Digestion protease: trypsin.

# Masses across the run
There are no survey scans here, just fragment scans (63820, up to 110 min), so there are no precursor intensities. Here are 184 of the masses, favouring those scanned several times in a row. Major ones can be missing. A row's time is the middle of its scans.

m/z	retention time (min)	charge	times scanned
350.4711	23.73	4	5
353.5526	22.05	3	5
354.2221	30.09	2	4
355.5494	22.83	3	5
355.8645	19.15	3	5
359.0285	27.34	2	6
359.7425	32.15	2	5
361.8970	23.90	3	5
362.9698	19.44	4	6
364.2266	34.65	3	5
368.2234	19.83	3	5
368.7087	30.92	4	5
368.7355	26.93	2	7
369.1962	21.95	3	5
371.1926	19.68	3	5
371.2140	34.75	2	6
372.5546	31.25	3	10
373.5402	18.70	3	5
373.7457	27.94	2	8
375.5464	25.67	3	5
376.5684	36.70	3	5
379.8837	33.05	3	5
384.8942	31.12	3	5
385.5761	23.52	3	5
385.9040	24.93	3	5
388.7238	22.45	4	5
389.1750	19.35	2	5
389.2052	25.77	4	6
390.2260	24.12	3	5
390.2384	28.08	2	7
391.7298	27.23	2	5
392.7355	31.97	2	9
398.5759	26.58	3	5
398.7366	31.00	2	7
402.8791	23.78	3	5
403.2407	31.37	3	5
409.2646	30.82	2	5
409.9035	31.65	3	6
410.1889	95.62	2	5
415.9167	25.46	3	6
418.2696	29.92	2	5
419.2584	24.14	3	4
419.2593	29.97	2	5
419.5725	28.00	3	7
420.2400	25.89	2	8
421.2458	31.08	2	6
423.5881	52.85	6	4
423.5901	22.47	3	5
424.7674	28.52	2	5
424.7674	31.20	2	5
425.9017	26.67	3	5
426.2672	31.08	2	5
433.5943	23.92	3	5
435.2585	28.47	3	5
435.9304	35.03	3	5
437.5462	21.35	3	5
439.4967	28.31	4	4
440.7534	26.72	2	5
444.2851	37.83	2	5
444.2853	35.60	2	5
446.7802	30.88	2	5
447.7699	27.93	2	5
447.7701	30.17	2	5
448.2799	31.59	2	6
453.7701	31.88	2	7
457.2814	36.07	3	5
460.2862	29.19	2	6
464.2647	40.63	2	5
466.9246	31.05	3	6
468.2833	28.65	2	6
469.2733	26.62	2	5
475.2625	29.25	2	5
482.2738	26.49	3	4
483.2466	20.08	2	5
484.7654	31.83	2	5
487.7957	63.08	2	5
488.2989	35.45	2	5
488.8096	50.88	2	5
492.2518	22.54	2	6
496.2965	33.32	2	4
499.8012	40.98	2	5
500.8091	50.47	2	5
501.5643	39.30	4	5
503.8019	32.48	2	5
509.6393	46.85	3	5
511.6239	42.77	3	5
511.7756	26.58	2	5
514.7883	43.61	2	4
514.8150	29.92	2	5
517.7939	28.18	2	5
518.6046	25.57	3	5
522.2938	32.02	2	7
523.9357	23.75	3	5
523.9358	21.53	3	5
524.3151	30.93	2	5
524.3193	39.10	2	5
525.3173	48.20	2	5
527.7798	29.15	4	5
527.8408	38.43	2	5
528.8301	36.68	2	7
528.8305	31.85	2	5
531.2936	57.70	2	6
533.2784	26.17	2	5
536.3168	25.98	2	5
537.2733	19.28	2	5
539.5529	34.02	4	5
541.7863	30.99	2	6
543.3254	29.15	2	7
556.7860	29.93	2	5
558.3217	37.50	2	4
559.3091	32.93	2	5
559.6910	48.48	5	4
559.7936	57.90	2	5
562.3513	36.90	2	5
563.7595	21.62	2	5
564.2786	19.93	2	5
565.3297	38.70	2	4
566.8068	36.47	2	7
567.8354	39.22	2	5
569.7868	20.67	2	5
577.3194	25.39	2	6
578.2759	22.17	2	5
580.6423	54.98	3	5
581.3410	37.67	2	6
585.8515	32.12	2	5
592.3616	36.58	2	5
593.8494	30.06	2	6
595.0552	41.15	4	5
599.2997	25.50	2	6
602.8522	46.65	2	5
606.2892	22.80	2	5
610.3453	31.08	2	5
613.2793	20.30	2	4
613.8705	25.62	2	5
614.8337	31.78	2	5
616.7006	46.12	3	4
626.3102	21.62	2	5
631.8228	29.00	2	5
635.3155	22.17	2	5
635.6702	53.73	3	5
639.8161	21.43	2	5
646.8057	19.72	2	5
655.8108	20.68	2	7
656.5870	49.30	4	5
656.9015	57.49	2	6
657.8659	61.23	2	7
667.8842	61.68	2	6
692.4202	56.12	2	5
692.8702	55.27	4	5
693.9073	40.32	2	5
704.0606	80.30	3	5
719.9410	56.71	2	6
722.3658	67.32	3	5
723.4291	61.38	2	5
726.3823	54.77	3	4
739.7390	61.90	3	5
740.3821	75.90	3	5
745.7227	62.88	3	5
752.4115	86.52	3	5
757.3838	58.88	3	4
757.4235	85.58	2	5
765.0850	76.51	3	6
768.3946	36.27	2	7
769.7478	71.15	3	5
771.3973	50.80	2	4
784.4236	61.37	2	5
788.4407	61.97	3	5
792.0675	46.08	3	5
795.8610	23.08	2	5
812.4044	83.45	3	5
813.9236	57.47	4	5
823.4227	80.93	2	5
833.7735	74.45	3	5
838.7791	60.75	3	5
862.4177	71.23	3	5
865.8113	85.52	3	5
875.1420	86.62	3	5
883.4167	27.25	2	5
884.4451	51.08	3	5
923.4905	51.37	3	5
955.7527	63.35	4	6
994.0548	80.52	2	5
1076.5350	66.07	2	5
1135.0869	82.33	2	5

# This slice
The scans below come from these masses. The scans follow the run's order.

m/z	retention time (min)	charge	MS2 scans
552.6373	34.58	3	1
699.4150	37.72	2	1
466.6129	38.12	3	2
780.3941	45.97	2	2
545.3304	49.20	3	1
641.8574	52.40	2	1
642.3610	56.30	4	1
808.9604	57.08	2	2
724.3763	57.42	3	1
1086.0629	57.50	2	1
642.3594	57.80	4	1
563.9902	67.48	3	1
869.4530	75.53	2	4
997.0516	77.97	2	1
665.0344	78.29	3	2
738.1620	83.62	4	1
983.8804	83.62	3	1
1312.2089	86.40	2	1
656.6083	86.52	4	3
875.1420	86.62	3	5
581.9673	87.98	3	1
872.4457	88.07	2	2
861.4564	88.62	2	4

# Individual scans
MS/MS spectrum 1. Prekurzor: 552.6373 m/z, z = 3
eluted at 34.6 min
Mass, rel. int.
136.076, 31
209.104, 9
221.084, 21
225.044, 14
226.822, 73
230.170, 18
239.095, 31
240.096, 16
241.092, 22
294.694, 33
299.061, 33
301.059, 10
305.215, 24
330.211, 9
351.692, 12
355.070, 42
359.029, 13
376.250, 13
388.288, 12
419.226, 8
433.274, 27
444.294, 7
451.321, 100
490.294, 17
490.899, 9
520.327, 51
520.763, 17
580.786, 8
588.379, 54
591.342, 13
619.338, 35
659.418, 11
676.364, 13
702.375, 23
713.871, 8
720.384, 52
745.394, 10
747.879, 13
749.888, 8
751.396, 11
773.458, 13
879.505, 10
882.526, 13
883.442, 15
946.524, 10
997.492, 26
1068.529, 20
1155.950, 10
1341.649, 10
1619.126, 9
Interpreted peaks:
y1 +K[+304.2071]: 451.321
y2 +H: 588.379
y2++: 294.694
y3 +A: 659.418
y3++: 330.211
y4 +N: 773.458
b1 +[+304.2071]-A: 376.250
b2 +N: 490.294
b3 +E: 619.338
b4 +T: 720.384
b5 +Y: 883.442
b6 +N: 997.492
b7 +A: 1068.529
b4-H2O: 702.375
a3: 591.342
int. AH: 209.104
Imm-Y: 136.076
tag ion: 305.215
Best match: [+304.2071]-ANETYNAHK[+304.2071]
Reliability: 0.99

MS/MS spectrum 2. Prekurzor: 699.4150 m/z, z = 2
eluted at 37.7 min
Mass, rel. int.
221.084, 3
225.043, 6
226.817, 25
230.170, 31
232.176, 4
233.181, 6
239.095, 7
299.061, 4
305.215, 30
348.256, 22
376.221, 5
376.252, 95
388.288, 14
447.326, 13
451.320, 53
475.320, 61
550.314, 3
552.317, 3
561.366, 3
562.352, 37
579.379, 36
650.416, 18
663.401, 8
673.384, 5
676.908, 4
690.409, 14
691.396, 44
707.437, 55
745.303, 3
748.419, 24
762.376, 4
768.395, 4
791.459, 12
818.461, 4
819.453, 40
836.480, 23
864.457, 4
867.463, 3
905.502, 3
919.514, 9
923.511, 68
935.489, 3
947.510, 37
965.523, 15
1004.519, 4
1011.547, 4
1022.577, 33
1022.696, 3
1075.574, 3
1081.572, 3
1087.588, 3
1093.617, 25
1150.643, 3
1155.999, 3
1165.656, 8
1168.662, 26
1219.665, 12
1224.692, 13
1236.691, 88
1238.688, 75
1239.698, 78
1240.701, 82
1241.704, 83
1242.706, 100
Interpreted peaks:
y1 +K[+304.2071]: 451.320
y2 +Q: 579.379
y3 +A: 650.416
y4 +G: 707.437
y5 +E: 836.480
y6 +S: 923.511
y7 +V: 1022.577
b1 +[+304.2071]-A: 376.252
b2 +V: 475.320
b3 +S: 562.352
b4 +E: 691.396
b5 +G: 748.419
b6 +A: 819.453
b7 +Q: 947.510
y2-H2O: 561.366
y6-H2O: 905.502
b4-H2O: 673.384
a1: 348.256
a2: 447.326
a4: 663.401
a6: 791.459
a7: 919.514
parent-H2O++: 690.409
tag ion: 305.215
Best match: [+304.2071]-AVSEGAQK[+304.2071]
Reliability: 0.99

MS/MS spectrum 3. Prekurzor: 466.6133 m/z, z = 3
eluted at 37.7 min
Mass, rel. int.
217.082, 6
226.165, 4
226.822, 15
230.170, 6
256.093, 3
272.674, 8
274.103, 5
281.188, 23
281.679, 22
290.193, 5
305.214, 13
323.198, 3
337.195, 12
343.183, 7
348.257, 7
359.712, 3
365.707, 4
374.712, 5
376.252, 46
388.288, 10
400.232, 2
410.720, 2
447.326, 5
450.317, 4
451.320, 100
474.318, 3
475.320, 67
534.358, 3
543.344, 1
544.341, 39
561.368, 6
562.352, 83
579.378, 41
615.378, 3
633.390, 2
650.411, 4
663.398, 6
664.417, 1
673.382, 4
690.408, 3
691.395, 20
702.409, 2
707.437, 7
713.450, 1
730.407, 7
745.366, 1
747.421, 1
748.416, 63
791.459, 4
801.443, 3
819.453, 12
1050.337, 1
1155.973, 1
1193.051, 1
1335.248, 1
Same neutral mass as scan 2, in a different charge state and at about the same time. Shared peaks include scan 2's b3, b4, b5, b6, y1, y2, y3 and y4.
Interpreted peaks:
y1 +K[+304.2071]: 451.320
y1++: 226.165
y2 +Q: 579.378
y2++: 290.193
y3 +A: 650.411
y4 +G: 707.437
b1 +[+304.2071]-A: 376.252
b2 +V: 475.320
b3 +S: 562.352
b4 +E: 691.395
b5 +G: 748.416
b6 +A: 819.453
y2-H2O: 561.368
y2-NH3++: 281.679
y3-NH3: 633.390
y4-NH3: 690.408
b3-H2O: 544.341
b4-H2O: 673.382
b5-H2O: 730.407
b6-H2O: 801.443
a1: 348.257
a2: 447.326
a3: 534.358
a4: 663.398
a6: 791.459
int. SE: 217.082
int. SEG-H2O: 256.093
int. SEG: 274.103
tag ion: 305.214
Best match: [+304.2071]-AVSEGAQK[+304.2071]
Reliability: 0.99

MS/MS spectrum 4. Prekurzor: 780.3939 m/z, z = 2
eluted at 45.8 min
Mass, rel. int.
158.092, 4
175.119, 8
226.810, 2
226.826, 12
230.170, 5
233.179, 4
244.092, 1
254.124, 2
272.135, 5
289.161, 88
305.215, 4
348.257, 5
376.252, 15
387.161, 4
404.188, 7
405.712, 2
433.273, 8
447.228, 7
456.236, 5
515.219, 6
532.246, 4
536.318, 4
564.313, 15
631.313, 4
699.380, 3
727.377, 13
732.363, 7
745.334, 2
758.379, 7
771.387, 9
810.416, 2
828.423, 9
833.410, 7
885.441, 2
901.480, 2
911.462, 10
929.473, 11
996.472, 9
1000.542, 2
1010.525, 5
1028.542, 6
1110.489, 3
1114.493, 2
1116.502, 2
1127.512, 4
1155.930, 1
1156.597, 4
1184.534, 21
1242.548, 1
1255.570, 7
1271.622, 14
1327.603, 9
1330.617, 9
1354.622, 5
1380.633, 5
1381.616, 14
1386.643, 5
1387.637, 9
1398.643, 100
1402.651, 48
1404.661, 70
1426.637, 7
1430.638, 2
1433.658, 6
Interpreted peaks:
y1 +R: 175.119
y3 +GG: 289.161
y4 +D: 404.188
y5 +Q: 532.246
y6 +V: 631.313
y7 +T: 732.363
y8 +T: 833.410
y9 +Y: 996.472
y10 +M: 1127.512
y11 +G: 1184.534
b1 +[+304.2071]-A: 376.252
b2 +G: 433.273
b3 +M: 564.313
b4 +Y: 727.377
b5 +T: 828.423
b6 +T: 929.473
b7 +V: 1028.542
b8 +Q: 1156.597
b9 +D: 1271.622
y1-NH3: 158.092
y3-NH3: 272.135
y4-NH3: 387.161
y5-NH3: 515.219
y10-NH3: 1110.489
b5-H2O: 810.416
b6-H2O: 911.462
b7-H2O: 1010.525
a1: 348.257
a3: 536.318
a4: 699.380
a6: 901.480
a7: 1000.542
parent-H2O++: 771.387
int. QD: 244.092
tag ion: 305.215
Best match: [+304.2071]-AGMYTTVQDGGR
Reliability: 0.99

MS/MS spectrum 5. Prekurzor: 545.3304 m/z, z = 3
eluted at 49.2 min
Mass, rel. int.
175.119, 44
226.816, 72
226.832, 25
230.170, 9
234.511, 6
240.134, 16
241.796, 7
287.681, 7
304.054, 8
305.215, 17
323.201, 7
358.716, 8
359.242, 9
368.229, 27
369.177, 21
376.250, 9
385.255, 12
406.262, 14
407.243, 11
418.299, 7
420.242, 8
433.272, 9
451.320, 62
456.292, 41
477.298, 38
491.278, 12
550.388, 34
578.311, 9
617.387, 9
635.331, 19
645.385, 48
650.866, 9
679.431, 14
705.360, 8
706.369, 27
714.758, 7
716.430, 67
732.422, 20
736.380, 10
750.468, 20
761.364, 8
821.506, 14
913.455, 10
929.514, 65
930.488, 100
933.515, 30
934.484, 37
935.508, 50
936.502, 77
Interpreted peaks:
y1 +K[+304.2071]: 451.320
y2 +V: 550.388
y3 +E: 679.431
y4 +A: 750.468
y5 +A: 821.506
b1 +[+304.2071]-T: 406.262
b2 +A: 477.298
b4 +PA: 645.385
b5 +A: 716.430
int. APA: 240.134
int. PAAE: 369.177
tag ion: 305.215
Best match: [+304.2071]-TAPAAPAAEVK[+304.2071]
Reliability: 0.99

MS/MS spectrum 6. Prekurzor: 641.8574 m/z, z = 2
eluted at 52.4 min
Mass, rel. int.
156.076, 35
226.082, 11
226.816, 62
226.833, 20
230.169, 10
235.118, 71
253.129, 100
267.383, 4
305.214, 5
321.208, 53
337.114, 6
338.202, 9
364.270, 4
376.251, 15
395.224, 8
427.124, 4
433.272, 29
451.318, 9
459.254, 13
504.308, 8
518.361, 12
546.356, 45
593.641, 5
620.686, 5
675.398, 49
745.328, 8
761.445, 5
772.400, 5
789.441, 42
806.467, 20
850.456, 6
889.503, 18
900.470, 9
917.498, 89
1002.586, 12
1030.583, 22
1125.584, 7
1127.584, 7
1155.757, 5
Interpreted peaks:
y1 +H: 156.076
y2 +P: 253.129
b1 +[+304.2071]-A: 376.251
b2 +G: 433.272
b3 +L: 546.356
b4 +E: 675.398
b5 +N: 789.441
b6 +Q: 917.498
b7 +L: 1030.583
y2-H2O: 235.118
b6-NH3: 900.470
a3: 518.361
a5: 761.445
a6: 889.503
a7: 1002.586
tag ion: 305.214
Best match: [+304.2071]-AGLENQLPH
Reliability: 0.99

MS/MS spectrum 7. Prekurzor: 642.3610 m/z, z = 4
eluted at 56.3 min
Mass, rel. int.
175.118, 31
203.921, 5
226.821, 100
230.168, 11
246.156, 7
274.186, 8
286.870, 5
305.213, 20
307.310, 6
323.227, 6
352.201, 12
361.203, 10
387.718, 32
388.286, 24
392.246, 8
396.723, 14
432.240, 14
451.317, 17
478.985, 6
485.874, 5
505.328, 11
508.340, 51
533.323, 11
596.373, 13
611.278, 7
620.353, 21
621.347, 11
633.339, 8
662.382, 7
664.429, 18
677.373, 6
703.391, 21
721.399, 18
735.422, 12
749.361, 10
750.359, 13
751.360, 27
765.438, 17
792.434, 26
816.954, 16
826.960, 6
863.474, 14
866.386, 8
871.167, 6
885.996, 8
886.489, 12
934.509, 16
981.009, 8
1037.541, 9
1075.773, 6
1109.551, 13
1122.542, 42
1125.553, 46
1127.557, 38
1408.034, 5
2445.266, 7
Interpreted peaks:
y1 +K[+304.2071]: 451.317
y2 +G: 508.340
y4 +GV: 664.429
y7 +N[+0.9840]EE: 1037.541
y8++ +K[+304.2071]: 735.422
y9++ +Y: 816.954
b1 +[+304.2071]-S: 392.246
b2 +I: 505.328
b3 +D: 620.353
b4 +T: 721.399
b5 +A: 792.434
b6 +A: 863.474
b7 +A: 934.509
b9++ +YK[+304.2071]: 765.438
y2-NH3++: 246.156
b4-H2O: 703.391
int. K[+304.2071]N[+0.9840]E: 677.373
tag ion: 305.213
Best match: [+304.2071]-SIDTAAAYK[+304.2071]N[+0.9840]EEGVGK[+304.2071]
Reliability: 0.95

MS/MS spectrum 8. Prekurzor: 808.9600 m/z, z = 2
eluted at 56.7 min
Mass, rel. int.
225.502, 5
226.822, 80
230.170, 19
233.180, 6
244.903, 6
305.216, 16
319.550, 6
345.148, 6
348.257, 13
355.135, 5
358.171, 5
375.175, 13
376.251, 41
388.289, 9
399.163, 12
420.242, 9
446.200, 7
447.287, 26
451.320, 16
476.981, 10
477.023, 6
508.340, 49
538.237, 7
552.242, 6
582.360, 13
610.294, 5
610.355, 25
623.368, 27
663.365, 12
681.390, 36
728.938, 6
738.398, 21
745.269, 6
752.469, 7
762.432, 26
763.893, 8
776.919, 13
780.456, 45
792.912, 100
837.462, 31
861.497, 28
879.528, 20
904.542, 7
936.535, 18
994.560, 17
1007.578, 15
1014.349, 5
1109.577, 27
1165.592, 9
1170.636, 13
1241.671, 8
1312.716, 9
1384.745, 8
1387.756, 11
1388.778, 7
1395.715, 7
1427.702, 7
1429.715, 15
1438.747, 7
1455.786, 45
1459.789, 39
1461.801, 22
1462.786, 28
Interpreted peaks:
y1 +K[+304.2071]: 451.320
y2 +G: 508.340
y3 +D: 623.368
y4 +D: 738.398
y5 +V: 837.462
y6 +V: 936.535
y7 +A: 1007.578
y8 +Y: 1170.636
y9 +A: 1241.671
b1 +[+304.2071]-A: 376.251
b2 +A: 447.287
b3 +Y: 610.355
b4 +A: 681.390
b5 +V: 780.456
b6 +V: 879.528
b7 +D: 994.560
b8 +D: 1109.577
a1: 348.257
a3: 582.360
tag ion: 305.216
Best match: [+304.2071]-AAYAVVDDGK[+304.2071]
Reliability: 0.99

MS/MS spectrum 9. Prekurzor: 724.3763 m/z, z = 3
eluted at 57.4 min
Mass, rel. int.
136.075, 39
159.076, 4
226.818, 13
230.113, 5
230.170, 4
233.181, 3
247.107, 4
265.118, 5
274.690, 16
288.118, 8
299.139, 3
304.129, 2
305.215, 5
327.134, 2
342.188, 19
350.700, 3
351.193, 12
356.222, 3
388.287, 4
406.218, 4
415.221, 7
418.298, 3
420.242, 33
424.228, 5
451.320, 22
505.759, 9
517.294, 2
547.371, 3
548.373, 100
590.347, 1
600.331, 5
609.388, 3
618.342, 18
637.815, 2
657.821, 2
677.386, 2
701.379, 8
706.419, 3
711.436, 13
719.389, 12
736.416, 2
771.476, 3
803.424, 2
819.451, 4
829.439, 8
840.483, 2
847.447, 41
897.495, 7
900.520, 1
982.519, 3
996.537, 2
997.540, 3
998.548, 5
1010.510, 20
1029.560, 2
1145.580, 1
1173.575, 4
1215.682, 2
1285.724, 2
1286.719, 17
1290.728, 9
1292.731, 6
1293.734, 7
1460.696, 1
Interpreted peaks:
y1 +K[+304.2071]: 451.320
y2 +P: 548.373
y2++: 274.690
y3 +Y: 711.436
y3++: 356.222
y4 +E: 840.483
y5 +G: 897.495
y6 +T: 998.548
b1 +[+304.2071]-D: 420.242
b2 +P: 517.294
b3 +T: 618.342
b4 +T: 719.389
b5 +Q: 847.447
b6 +Y: 1010.510
b7 +Y: 1173.575
b10 +TGE: 1460.696
b3-H2O: 600.331
b4-H2O: 701.379
b5-H2O: 829.439
a3: 590.347
a5: 819.451
a6: 982.519
a7: 1145.580
int. TG: 159.076
int. TQ: 230.113
int. YT-H2O: 247.107
int. YT: 265.118
int. TGE: 288.118
int. YY-CO: 299.139
int. YY: 327.134
Imm-Y: 136.075
tag ion: 305.215
Best match: [+304.2071]-DPTTQYYTGEYPK[+304.2071]
Reliability: 0.99

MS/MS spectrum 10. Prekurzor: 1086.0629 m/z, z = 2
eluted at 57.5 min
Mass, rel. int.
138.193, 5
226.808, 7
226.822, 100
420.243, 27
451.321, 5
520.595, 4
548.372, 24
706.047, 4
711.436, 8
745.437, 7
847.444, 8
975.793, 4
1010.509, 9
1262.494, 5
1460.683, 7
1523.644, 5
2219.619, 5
Same neutral mass as scan 9, in a different charge state and at about the same time. The peaks in common include that scan's b1, b5, b6, b10, y1, y2 and y3.
Interpreted peaks:
y1 +K[+304.2071]: 451.321
y2 +P: 548.372
y3 +Y: 711.436
b1 +[+304.2071]-D: 420.243
b5: 847.444
b6 +Y: 1010.509
b10: 1460.683
Best match: [+304.2071]-DPTTQYYTGEYPK[+304.2071]
Reliability: 0.99

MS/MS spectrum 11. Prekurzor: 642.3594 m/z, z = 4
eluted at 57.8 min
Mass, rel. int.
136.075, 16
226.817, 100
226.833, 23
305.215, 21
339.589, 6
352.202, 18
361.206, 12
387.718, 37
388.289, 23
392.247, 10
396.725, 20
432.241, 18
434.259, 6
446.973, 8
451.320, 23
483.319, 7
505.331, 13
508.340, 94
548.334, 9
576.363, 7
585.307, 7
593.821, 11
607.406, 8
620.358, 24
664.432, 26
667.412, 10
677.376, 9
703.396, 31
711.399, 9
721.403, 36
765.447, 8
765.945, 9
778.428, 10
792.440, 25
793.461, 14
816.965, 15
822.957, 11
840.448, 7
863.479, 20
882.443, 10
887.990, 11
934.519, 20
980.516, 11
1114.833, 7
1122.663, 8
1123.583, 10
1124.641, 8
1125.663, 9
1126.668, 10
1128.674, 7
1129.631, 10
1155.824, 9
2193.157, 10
Same precursor as scan 7. Recurring here: that scan's b5, b6, b7, b9++, y1, y2, y4 and y9++.
Interpreted peaks:
y1 +K[+304.2071]: 451.320
y2 +G: 508.340
y3 +V: 607.406
y4 +G: 664.432
y9++: 816.965
y11++ +AA: 887.990
b1 +[+304.2071]-S: 392.247
b2 +I: 505.331
b3 +D: 620.358
b4 +T: 721.403
b5 +A: 792.440
b6 +A: 863.479
b7 +A: 934.519
b9++ +YK[+304.2071]: 765.447
b10++ +N[+0.9840]: 822.957
b13++ +EEG: 980.516
b4-H2O: 703.396
int. K[+304.2071]N[+0.9840]: 548.334
int. AYK[+304.2071]: 667.412
int. K[+304.2071]N[+0.9840]E: 677.376
int. YK[+304.2071]N[+0.9840]: 711.399
int. YK[+304.2071]N[+0.9840]E: 840.448
Imm-Y: 136.075
tag ion: 305.215
b9++ M+1: 765.945
Best match: [+304.2071]-SIDTAAAYK[+304.2071]N[+0.9840]EEGVGK[+304.2071]
Reliability: 0.98

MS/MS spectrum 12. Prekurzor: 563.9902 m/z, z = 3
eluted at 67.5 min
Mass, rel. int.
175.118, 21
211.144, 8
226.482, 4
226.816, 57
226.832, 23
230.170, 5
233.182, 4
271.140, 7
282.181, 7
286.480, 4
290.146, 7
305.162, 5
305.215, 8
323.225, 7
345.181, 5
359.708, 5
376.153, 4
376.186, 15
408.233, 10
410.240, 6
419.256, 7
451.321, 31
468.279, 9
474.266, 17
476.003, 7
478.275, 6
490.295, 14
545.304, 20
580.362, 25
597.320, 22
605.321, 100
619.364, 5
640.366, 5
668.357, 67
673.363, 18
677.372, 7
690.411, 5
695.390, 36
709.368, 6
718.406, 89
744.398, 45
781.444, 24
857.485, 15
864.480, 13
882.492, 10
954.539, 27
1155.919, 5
Interpreted peaks:
y1 +K[+304.2071]: 451.321
y2 +E: 580.362
y3 +D: 695.390
y8+++: 408.233
b1 +[+304.2071]-Y: 468.279
b2 +E: 597.320
b3 +A: 668.357
b4 +L: 781.444
b5 +T: 882.492
b5-H2O: 864.480
a3: 640.366
tag ion: 305.215
Best match: [+304.2071]-YEALTLDEK[+304.2071]
Reliability: 0.99

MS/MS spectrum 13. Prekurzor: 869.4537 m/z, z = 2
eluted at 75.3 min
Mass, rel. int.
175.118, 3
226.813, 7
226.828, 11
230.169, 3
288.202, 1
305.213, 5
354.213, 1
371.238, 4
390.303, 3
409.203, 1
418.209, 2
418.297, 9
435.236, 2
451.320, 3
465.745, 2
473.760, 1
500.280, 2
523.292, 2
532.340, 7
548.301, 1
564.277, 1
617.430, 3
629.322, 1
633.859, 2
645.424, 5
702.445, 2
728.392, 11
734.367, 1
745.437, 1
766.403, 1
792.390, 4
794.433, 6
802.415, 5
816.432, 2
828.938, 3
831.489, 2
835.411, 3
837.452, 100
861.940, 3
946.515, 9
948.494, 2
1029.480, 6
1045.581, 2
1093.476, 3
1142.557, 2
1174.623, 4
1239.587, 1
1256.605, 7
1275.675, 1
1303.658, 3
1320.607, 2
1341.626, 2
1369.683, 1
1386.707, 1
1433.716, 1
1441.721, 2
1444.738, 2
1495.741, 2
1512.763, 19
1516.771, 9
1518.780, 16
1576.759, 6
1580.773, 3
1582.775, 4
Interpreted peaks:
y1 +R: 175.118
y2 +L: 288.202
y3 +M[+15.9949]: 435.236
y4 +E: 564.277
y6 +VE: 792.390
y9 +GED: 1093.476
y11 +NI: 1320.607
b1 +[+304.2071]-L: 418.297
b2 +N: 532.340
b3 +I: 645.424
b4 +G: 702.445
b5 +E: 831.489
b6 +D: 946.515
b7 +V: 1045.581
b8 +E: 1174.623
b9 +E: 1303.658
y3-CH4SO: 371.238
y3-NH3: 418.209
y4-CH4SO: 500.280
y5-CH4SO: 629.322
y6-CH4SO: 728.392
y9-CH4SO: 1029.480
y10-CH4SO: 1142.557
y11-CH4SO: 1256.605
b10-CH4SO: 1386.707
a1: 390.303
a3: 617.430
a9: 1275.675
parent-CH4SO++: 837.452
tag ion: 305.213
Best match: [+304.2071]-LNIGEDVEEM[+15.9949]LR
Reliability: 0.99

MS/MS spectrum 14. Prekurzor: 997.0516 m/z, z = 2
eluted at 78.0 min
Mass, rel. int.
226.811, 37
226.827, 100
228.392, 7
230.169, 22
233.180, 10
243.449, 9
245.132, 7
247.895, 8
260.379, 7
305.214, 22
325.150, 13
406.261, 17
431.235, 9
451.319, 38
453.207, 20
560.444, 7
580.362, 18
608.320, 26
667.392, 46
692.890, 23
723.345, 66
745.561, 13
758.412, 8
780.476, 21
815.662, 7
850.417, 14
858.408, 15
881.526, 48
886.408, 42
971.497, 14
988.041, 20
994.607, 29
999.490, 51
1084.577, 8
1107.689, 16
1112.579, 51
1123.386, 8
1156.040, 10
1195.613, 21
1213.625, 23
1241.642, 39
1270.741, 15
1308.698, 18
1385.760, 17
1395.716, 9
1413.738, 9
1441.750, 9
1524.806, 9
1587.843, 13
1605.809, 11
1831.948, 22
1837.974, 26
Interpreted peaks:
y1 +K[+304.2071]: 451.319
y2 +E: 580.362
y3 +S: 667.392
y4 +L: 780.476
y5 +T: 881.526
y6 +L: 994.607
y7 +L: 1107.689
y8 +Y: 1270.741
y11 +SDD: 1587.843
b1 +[+304.2071]-T: 406.261
b3 +SD: 608.320
b4 +D: 723.345
b5 +Y: 886.408
b6 +L: 999.490
b7 +L: 1112.579
b8 +T: 1213.625
b10 +LS: 1413.738
b8-H2O: 1195.613
b9-H2O: 1308.698
b10-H2O: 1395.716
a5: 858.408
a6: 971.497
a7: 1084.577
parent-H2O++: 988.041
tag ion: 305.214
Best match: [+304.2071]-TSDDYLLTLSEK[+304.2071]
Reliability: 0.99

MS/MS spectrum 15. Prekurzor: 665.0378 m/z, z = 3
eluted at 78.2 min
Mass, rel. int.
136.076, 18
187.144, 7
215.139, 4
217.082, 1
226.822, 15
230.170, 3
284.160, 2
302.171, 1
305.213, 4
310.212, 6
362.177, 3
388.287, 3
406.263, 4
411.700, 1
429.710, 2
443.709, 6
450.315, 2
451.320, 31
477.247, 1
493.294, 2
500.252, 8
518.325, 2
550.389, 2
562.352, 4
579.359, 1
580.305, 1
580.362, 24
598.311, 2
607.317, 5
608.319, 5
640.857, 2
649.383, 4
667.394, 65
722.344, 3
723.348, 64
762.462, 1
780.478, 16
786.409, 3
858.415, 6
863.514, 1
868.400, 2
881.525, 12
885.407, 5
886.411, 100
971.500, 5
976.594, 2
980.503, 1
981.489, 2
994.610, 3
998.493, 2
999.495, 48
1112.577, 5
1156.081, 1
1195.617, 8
Same neutral mass as scan 14, at another charge and at about the same time. Shared peaks include scan 14's b6, b7, y1, y2, y3, y4, y5 and y6.
Interpreted peaks:
y1 +K[+304.2071]: 451.320
y2 +E: 580.362
y3 +S: 667.394
y4 +L: 780.478
y5 +T: 881.525
y6 +L: 994.610
b1 +[+304.2071]-T: 406.263
b2 +S: 493.294
b3 +D: 608.319
b4 +D: 723.348
b5 +Y: 886.411
b6 +L: 999.495
b7 +L: 1112.577
y2-H2O: 562.352
y3-H2O: 649.383
y4-H2O: 762.462
y5-H2O: 863.514
y6-H2O: 976.594
b5-H2O: 868.400
b6-H2O: 981.489
b8-H2O: 1195.617
a5: 858.415
a6: 971.500
int. LT-CO: 187.144
int. LT: 215.139
int. SE: 217.082
int. TLS-H2O: 284.160
int. TLS: 302.171
Imm-Y: 136.076
tag ion: 305.213
Best match: [+304.2071]-TSDDYLLTLSEK[+304.2071]
Reliability: 0.99

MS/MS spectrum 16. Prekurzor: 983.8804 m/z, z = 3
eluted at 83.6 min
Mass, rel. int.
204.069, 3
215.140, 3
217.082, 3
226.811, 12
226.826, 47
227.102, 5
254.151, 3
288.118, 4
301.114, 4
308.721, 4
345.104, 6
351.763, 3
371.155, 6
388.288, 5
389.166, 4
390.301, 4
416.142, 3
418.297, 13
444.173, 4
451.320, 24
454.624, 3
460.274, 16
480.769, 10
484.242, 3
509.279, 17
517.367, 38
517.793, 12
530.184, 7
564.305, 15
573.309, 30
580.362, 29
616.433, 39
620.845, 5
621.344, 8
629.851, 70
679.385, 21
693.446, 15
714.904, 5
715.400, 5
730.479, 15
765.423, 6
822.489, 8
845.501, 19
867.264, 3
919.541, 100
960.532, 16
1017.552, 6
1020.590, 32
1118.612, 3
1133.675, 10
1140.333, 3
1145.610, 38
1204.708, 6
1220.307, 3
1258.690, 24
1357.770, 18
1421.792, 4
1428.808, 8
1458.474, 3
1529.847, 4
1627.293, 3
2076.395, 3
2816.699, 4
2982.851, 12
Interpreted peaks:
y1 +K[+304.2071]: 451.320
y2 +E: 580.362
y3 +I: 693.446
y4 +E: 822.489
y5 +P: 919.541
y5++: 460.274
y6 +T: 1020.590
y7 +L: 1133.675
y8 +A: 1204.708
b1 +[+304.2071]-L: 418.297
b2 +V: 517.367
b3 +V: 616.433
b4 +N: 730.479
b5 +D: 845.501
b6 +D: 960.532
b7 +G: 1017.552
b8 +Q: 1145.610
b9 +L: 1258.690
b10 +V: 1357.770
b11 +A: 1428.808
b12 +T: 1529.847
a1: 390.301
int. LT: 215.140
int. SE: 217.082
int. PE: 227.102
int. SEA: 288.118
int. DGQ: 301.114
int. NDD: 345.104
int. ATSE: 389.166
int. DDGQ: 416.142
int. VNDD: 444.173
Best match: [+304.2071]-LVVNDDGQLVATSEALTPEIEK[+304.2071]
Reliability: 0.99

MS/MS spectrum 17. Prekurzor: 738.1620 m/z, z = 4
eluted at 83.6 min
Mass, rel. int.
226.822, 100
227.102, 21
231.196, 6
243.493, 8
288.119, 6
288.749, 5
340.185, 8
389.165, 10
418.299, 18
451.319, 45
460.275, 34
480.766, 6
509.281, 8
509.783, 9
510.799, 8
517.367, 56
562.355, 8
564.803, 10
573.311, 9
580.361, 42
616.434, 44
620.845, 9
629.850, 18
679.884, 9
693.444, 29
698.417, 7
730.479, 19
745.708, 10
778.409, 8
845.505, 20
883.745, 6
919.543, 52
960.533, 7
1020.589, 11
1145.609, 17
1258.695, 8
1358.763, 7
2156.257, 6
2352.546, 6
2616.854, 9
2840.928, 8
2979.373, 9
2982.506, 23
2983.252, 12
The same neutral mass as scan 16, at another charge and at about the same time. Recurring here: that scan's b8, b9, y1, y2, y3, y5, y5++ and y6.
Interpreted peaks:
y1 +K[+304.2071]: 451.319
y2 +E: 580.361
y3 +I: 693.444
y5 +PE: 919.543
y5++: 460.275
y6 +T: 1020.589
y6++: 510.799
b1 +[+304.2071]-L: 418.299
b2 +V: 517.367
b3 +V: 616.434
b4 +N: 730.479
b5 +D: 845.505
b6 +D: 960.533
b8 +GQ: 1145.609
b9 +L: 1258.695
y2-H2O: 562.355
int. PE: 227.102
int. SEA: 288.119
int. PEI: 340.185
int. ATSE: 389.165
Best match: [+304.2071]-LVVNDDGQLVATSEALTPEIEK[+304.2071]
Reliability: 0.99

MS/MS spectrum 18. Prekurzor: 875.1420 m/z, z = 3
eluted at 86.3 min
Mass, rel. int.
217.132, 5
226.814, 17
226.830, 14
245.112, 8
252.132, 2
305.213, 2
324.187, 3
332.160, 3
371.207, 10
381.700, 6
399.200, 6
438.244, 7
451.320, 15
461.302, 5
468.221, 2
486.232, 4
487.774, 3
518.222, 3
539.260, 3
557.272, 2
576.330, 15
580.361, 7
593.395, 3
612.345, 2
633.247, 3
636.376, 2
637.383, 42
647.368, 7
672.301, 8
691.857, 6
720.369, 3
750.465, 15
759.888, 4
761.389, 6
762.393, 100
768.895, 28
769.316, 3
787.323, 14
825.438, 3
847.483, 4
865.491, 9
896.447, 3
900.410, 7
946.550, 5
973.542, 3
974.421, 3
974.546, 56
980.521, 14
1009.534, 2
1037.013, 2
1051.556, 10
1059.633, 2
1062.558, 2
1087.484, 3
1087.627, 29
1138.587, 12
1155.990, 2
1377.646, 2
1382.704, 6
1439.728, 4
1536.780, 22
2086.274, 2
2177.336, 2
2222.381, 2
Interpreted peaks:
y1 +K[+304.2071]: 451.320
y2 +E: 580.361
y3 +G: 637.383
y4 +I: 750.465
y5 +D: 865.491
y6 +D: 980.521
y7 +A: 1051.556
y8 +S: 1138.587
y10 +PF: 1382.704
y10++: 691.857
y11 +G: 1439.728
y11++: 720.369
y12 +P: 1536.780
y12++: 768.895
y13++ +L: 825.438
b2 +[+304.2071]-GV: 461.302
b3 +D: 576.330
b4 +A: 647.368
b5 +D: 762.393
b7 +IV: 974.546
b8 +L: 1087.627
y5-H2O: 847.483
y12-H2O++: 759.888
a7: 946.550
a8: 1059.633
int. PGP: 252.132
int. PFS: 332.160
int. PGPF: 399.200
int. PGPFS: 486.232
int. PFSAD: 518.222
int. PGPFSA: 557.272
int. PFSADD: 633.247
tag ion: 305.213
Best match: [+304.2071]-GVDADIVLPGPFSADDIGEK[+304.2071]
Reliability: 0.99

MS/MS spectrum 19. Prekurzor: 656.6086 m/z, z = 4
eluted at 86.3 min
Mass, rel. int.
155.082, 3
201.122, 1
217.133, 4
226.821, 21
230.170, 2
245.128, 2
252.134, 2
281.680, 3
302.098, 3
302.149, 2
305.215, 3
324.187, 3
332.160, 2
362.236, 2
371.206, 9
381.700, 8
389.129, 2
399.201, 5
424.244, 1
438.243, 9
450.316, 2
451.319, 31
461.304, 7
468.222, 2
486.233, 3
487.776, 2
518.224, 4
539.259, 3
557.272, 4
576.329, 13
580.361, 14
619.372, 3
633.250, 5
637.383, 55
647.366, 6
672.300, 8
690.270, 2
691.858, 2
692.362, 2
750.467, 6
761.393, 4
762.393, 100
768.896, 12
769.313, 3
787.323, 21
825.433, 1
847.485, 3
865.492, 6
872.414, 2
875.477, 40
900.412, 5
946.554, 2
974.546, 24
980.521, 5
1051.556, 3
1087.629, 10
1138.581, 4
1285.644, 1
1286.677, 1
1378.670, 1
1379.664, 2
The same neutral mass as scan 18, at another charge and at about the same time. Shared peaks include that scan's y4, y5, y6, y7, y8, y10++, y12++ and y13++.
Interpreted peaks:
y1 +K[+304.2071]: 451.319
y2 +E: 580.361
y3 +G: 637.383
y4 +I: 750.467
y5 +D: 865.492
y6 +D: 980.521
y7 +A: 1051.556
y8 +S: 1138.581
y10++ +PF: 691.858
y12++ +PG: 768.896
y13++ +L: 825.433
b1 +[+304.2071]-G: 362.236
b2 +V: 461.304
b3 +D: 576.329
b4 +A: 647.366
b5 +D: 762.393
b6 +I: 875.477
b7 +V: 974.546
b8 +L: 1087.629
y2-H2O++: 281.680
y3-H2O: 619.372
y5-H2O: 847.485
y5-H2O++: 424.244
a7: 946.554
int. PG: 155.082
int. PF-CO: 217.133
int. PF: 245.128
int. PGP: 252.134
int. DAD: 302.098
int. GPF: 302.149
int. PFS: 332.160
int. SADD: 389.129
int. PGPF: 399.201
int. PGPFS: 486.233
int. PFSAD: 518.224
int. PGPFSA: 557.272
int. PFSADD: 633.250
tag ion: 305.215
y10++ M+1: 692.362
Best match: [+304.2071]-GVDADIVLPGPFSADDIGEK[+304.2071]
Reliability: 0.99

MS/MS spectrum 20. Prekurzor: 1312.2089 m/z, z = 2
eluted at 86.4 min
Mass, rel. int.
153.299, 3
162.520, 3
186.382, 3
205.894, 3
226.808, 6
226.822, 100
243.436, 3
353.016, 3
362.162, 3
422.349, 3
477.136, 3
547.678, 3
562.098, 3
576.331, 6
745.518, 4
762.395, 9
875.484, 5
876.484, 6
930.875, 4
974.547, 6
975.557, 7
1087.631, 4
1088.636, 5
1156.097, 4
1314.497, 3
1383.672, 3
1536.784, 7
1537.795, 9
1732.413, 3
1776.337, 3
The same neutral mass as scan 18, in a different charge state and at about the same time. The peaks in common include scan 18's b3, b5, b7, b8 and y12.
Interpreted peaks:
y12: 1536.784
b3 +[+304.2071]-GVD: 576.331
b5 +AD: 762.395
b6 +I: 875.484
b7 +V: 974.547
b8 +L: 1087.631
b7 M+1: 975.557
y12 M+1: 1537.795
Best match: [+304.2071]-GVDADIVLPGPFSADDIGEK[+304.2071]
Reliability: 0.90

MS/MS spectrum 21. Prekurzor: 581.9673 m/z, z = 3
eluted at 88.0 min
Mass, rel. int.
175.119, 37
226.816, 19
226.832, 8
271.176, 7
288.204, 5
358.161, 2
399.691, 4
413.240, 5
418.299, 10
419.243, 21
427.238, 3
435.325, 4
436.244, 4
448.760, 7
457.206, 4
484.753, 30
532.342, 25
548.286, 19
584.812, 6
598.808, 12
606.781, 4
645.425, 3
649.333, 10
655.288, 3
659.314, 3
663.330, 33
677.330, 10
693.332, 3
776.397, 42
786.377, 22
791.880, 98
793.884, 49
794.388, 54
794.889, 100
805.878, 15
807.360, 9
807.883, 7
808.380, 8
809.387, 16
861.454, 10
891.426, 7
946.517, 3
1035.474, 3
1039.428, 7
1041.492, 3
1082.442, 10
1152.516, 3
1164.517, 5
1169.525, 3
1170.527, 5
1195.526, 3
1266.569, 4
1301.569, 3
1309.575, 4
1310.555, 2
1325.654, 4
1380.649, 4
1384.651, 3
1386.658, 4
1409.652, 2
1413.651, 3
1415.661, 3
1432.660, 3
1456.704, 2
Compared with scan 13, the neutral mass is about 5.99 Da heavier. Shared peaks include that scan's b1, b2, b3, y1 and y2.
Interpreted peaks:
y1 +R: 175.119
y2 +L: 288.204
y3 +M: 419.243
y4 +E: 548.286
y5 +E: 677.330
y6 +V: 776.397
y7 +D: 891.426
y10++ +IGE[+21.9819]: 606.781
b1 +[+304.2071]-L: 418.299
b2 +N: 532.342
b3 +I: 645.425
b9: 1325.654
b10 +M: 1456.704
y2-NH3: 271.176
y5-H2O: 659.314
y9-NH3: 1082.442
y10-NH3: 1195.526
y11-NH3: 1309.575
y11-NH3++: 655.288
int. VEE: 358.161
Best match: [+304.2071]-LNIGEDVEEMLR with a sodium ion in place of a proton (+21.982 Da) (unlocalised)
Reliability: 0.90

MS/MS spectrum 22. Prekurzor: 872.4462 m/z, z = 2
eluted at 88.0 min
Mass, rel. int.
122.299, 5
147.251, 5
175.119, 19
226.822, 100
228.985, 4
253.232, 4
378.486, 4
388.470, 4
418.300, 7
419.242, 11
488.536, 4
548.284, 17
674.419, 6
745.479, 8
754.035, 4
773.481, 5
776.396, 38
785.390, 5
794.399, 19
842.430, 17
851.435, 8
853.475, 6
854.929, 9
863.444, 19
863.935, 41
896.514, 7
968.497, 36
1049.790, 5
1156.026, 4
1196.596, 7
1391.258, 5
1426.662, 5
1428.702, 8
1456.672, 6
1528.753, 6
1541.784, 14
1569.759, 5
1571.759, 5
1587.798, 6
Same neutral mass as scan 21, in a different charge state and at about the same time. Shared peaks include that scan's b1, b10, y1, y3, y4 and y6.
Interpreted peaks:
y1 +R: 175.119
y3 +ML: 419.242
y4 +E: 548.284
y6 +VE: 776.396
b1 +[+304.2071]-L: 418.300
b5: 853.475
b6 +D: 968.497
b8 +VE: 1196.596
b10 +EM: 1456.672
b11 +L: 1569.759
a10: 1428.702
a11: 1541.784
parent-H2O++: 863.444
parent-NH3++: 863.935
Best match: [+304.2071]-LNIGEDVEEMLR and a sodium ion in place of a proton (+21.982 Da), position not fixed by the fragments
Reliability: 0.90

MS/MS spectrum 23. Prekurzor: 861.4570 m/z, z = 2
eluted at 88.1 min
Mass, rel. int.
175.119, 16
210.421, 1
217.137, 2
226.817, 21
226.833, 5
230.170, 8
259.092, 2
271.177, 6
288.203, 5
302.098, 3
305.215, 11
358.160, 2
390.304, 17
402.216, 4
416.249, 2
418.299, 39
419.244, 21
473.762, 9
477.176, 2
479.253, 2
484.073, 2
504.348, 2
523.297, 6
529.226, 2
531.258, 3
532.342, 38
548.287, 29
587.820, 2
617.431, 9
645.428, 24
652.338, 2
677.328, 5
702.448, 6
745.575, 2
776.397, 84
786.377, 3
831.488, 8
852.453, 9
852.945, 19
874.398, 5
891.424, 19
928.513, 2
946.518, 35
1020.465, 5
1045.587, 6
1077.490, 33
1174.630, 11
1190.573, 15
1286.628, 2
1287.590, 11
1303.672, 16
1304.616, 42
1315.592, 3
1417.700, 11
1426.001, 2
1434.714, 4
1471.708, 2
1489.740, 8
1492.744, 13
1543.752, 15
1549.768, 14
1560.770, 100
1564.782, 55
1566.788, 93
Compared with scan 13, this peptide measures about 15.99 Da lighter. The peaks in common include scan 13's b4, b5, b6, b7, b8, b9, y1 and y2. Shifted by that mass: scan 13's y3 to 419.244, y4 to 548.287, y6 to 776.397, y9 to 1077.490, y11 to 1304.616.
Interpreted peaks:
y1 +R: 175.119
y2 +L: 288.203
y3 +M: 419.244
y4 +E: 548.287
y5 +E: 677.328
y6 +V: 776.397
y7 +D: 891.424
y8 +E: 1020.465
y9 +G: 1077.490
y10 +I: 1190.573
y11 +N: 1304.616
b1 +[+304.2071]-L: 418.299
b2 +N: 532.342
b3 +I: 645.428
b4 +G: 702.448
b5 +E: 831.488
b6 +D: 946.518
b7 +V: 1045.587
b8 +E: 1174.630
b9 +E: 1303.672
b10 +M: 1434.714
y2-NH3: 271.177
y3-NH3: 402.216
y4-NH3: 531.258
y7-NH3: 874.398
y11-NH3: 1287.590
b6-H2O: 928.513
a1: 390.304
a2: 504.348
a3: 617.431
parent-H2O++: 852.453
parent-NH3++: 852.945
int. EE: 259.092
int. GED: 302.098
int. VEE: 358.160
tag ion: 305.215
Best match: [+304.2071]-LNIGEDVEEMLR
Reliability: 0.99

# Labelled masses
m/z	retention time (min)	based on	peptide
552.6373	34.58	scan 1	[+304.2071]-ANETYNAHK[+304.2071]
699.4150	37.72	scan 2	[+304.2071]-AVSEGAQK[+304.2071]
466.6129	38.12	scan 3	[+304.2071]-AVSEGAQK[+304.2071]
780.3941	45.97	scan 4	[+304.2071]-AGMYTTVQDGGR
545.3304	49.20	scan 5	[+304.2071]-TAPAAPAAEVK[+304.2071]
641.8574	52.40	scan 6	[+304.2071]-AGLENQLPH
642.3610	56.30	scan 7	[+304.2071]-SIDTAAAYK[+304.2071]N[+0.9840]EEGVGK[+304.2071]
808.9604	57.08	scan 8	[+304.2071]-AAYAVVDDGK[+304.2071]
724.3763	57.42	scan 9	[+304.2071]-DPTTQYYTGEYPK[+304.2071]
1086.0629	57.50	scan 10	[+304.2071]-DPTTQYYTGEYPK[+304.2071]
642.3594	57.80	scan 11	[+304.2071]-SIDTAAAYK[+304.2071]N[+0.9840]EEGVGK[+304.2071]
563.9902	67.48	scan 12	[+304.2071]-YEALTLDEK[+304.2071]
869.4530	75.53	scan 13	[+304.2071]-LNIGEDVEEM[+15.9949]LR
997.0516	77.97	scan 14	[+304.2071]-TSDDYLLTLSEK[+304.2071]
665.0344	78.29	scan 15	[+304.2071]-TSDDYLLTLSEK[+304.2071]
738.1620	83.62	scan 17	[+304.2071]-LVVNDDGQLVATSEALTPEIEK[+304.2071]
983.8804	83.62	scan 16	[+304.2071]-LVVNDDGQLVATSEALTPEIEK[+304.2071]
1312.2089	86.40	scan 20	[+304.2071]-GVDADIVLPGPFSADDIGEK[+304.2071]
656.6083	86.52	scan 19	[+304.2071]-GVDADIVLPGPFSADDIGEK[+304.2071]
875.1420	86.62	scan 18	[+304.2071]-GVDADIVLPGPFSADDIGEK[+304.2071]
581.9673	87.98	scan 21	[+304.2071]-LNIGEDVEEMLR + a sodium ion in place of a proton (+21.982 Da) (site open)
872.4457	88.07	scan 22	[+304.2071]-LNIGEDVEEMLR + a sodium ion in place of a proton (+21.982 Da) (site open)
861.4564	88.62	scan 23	[+304.2071]-LNIGEDVEEMLR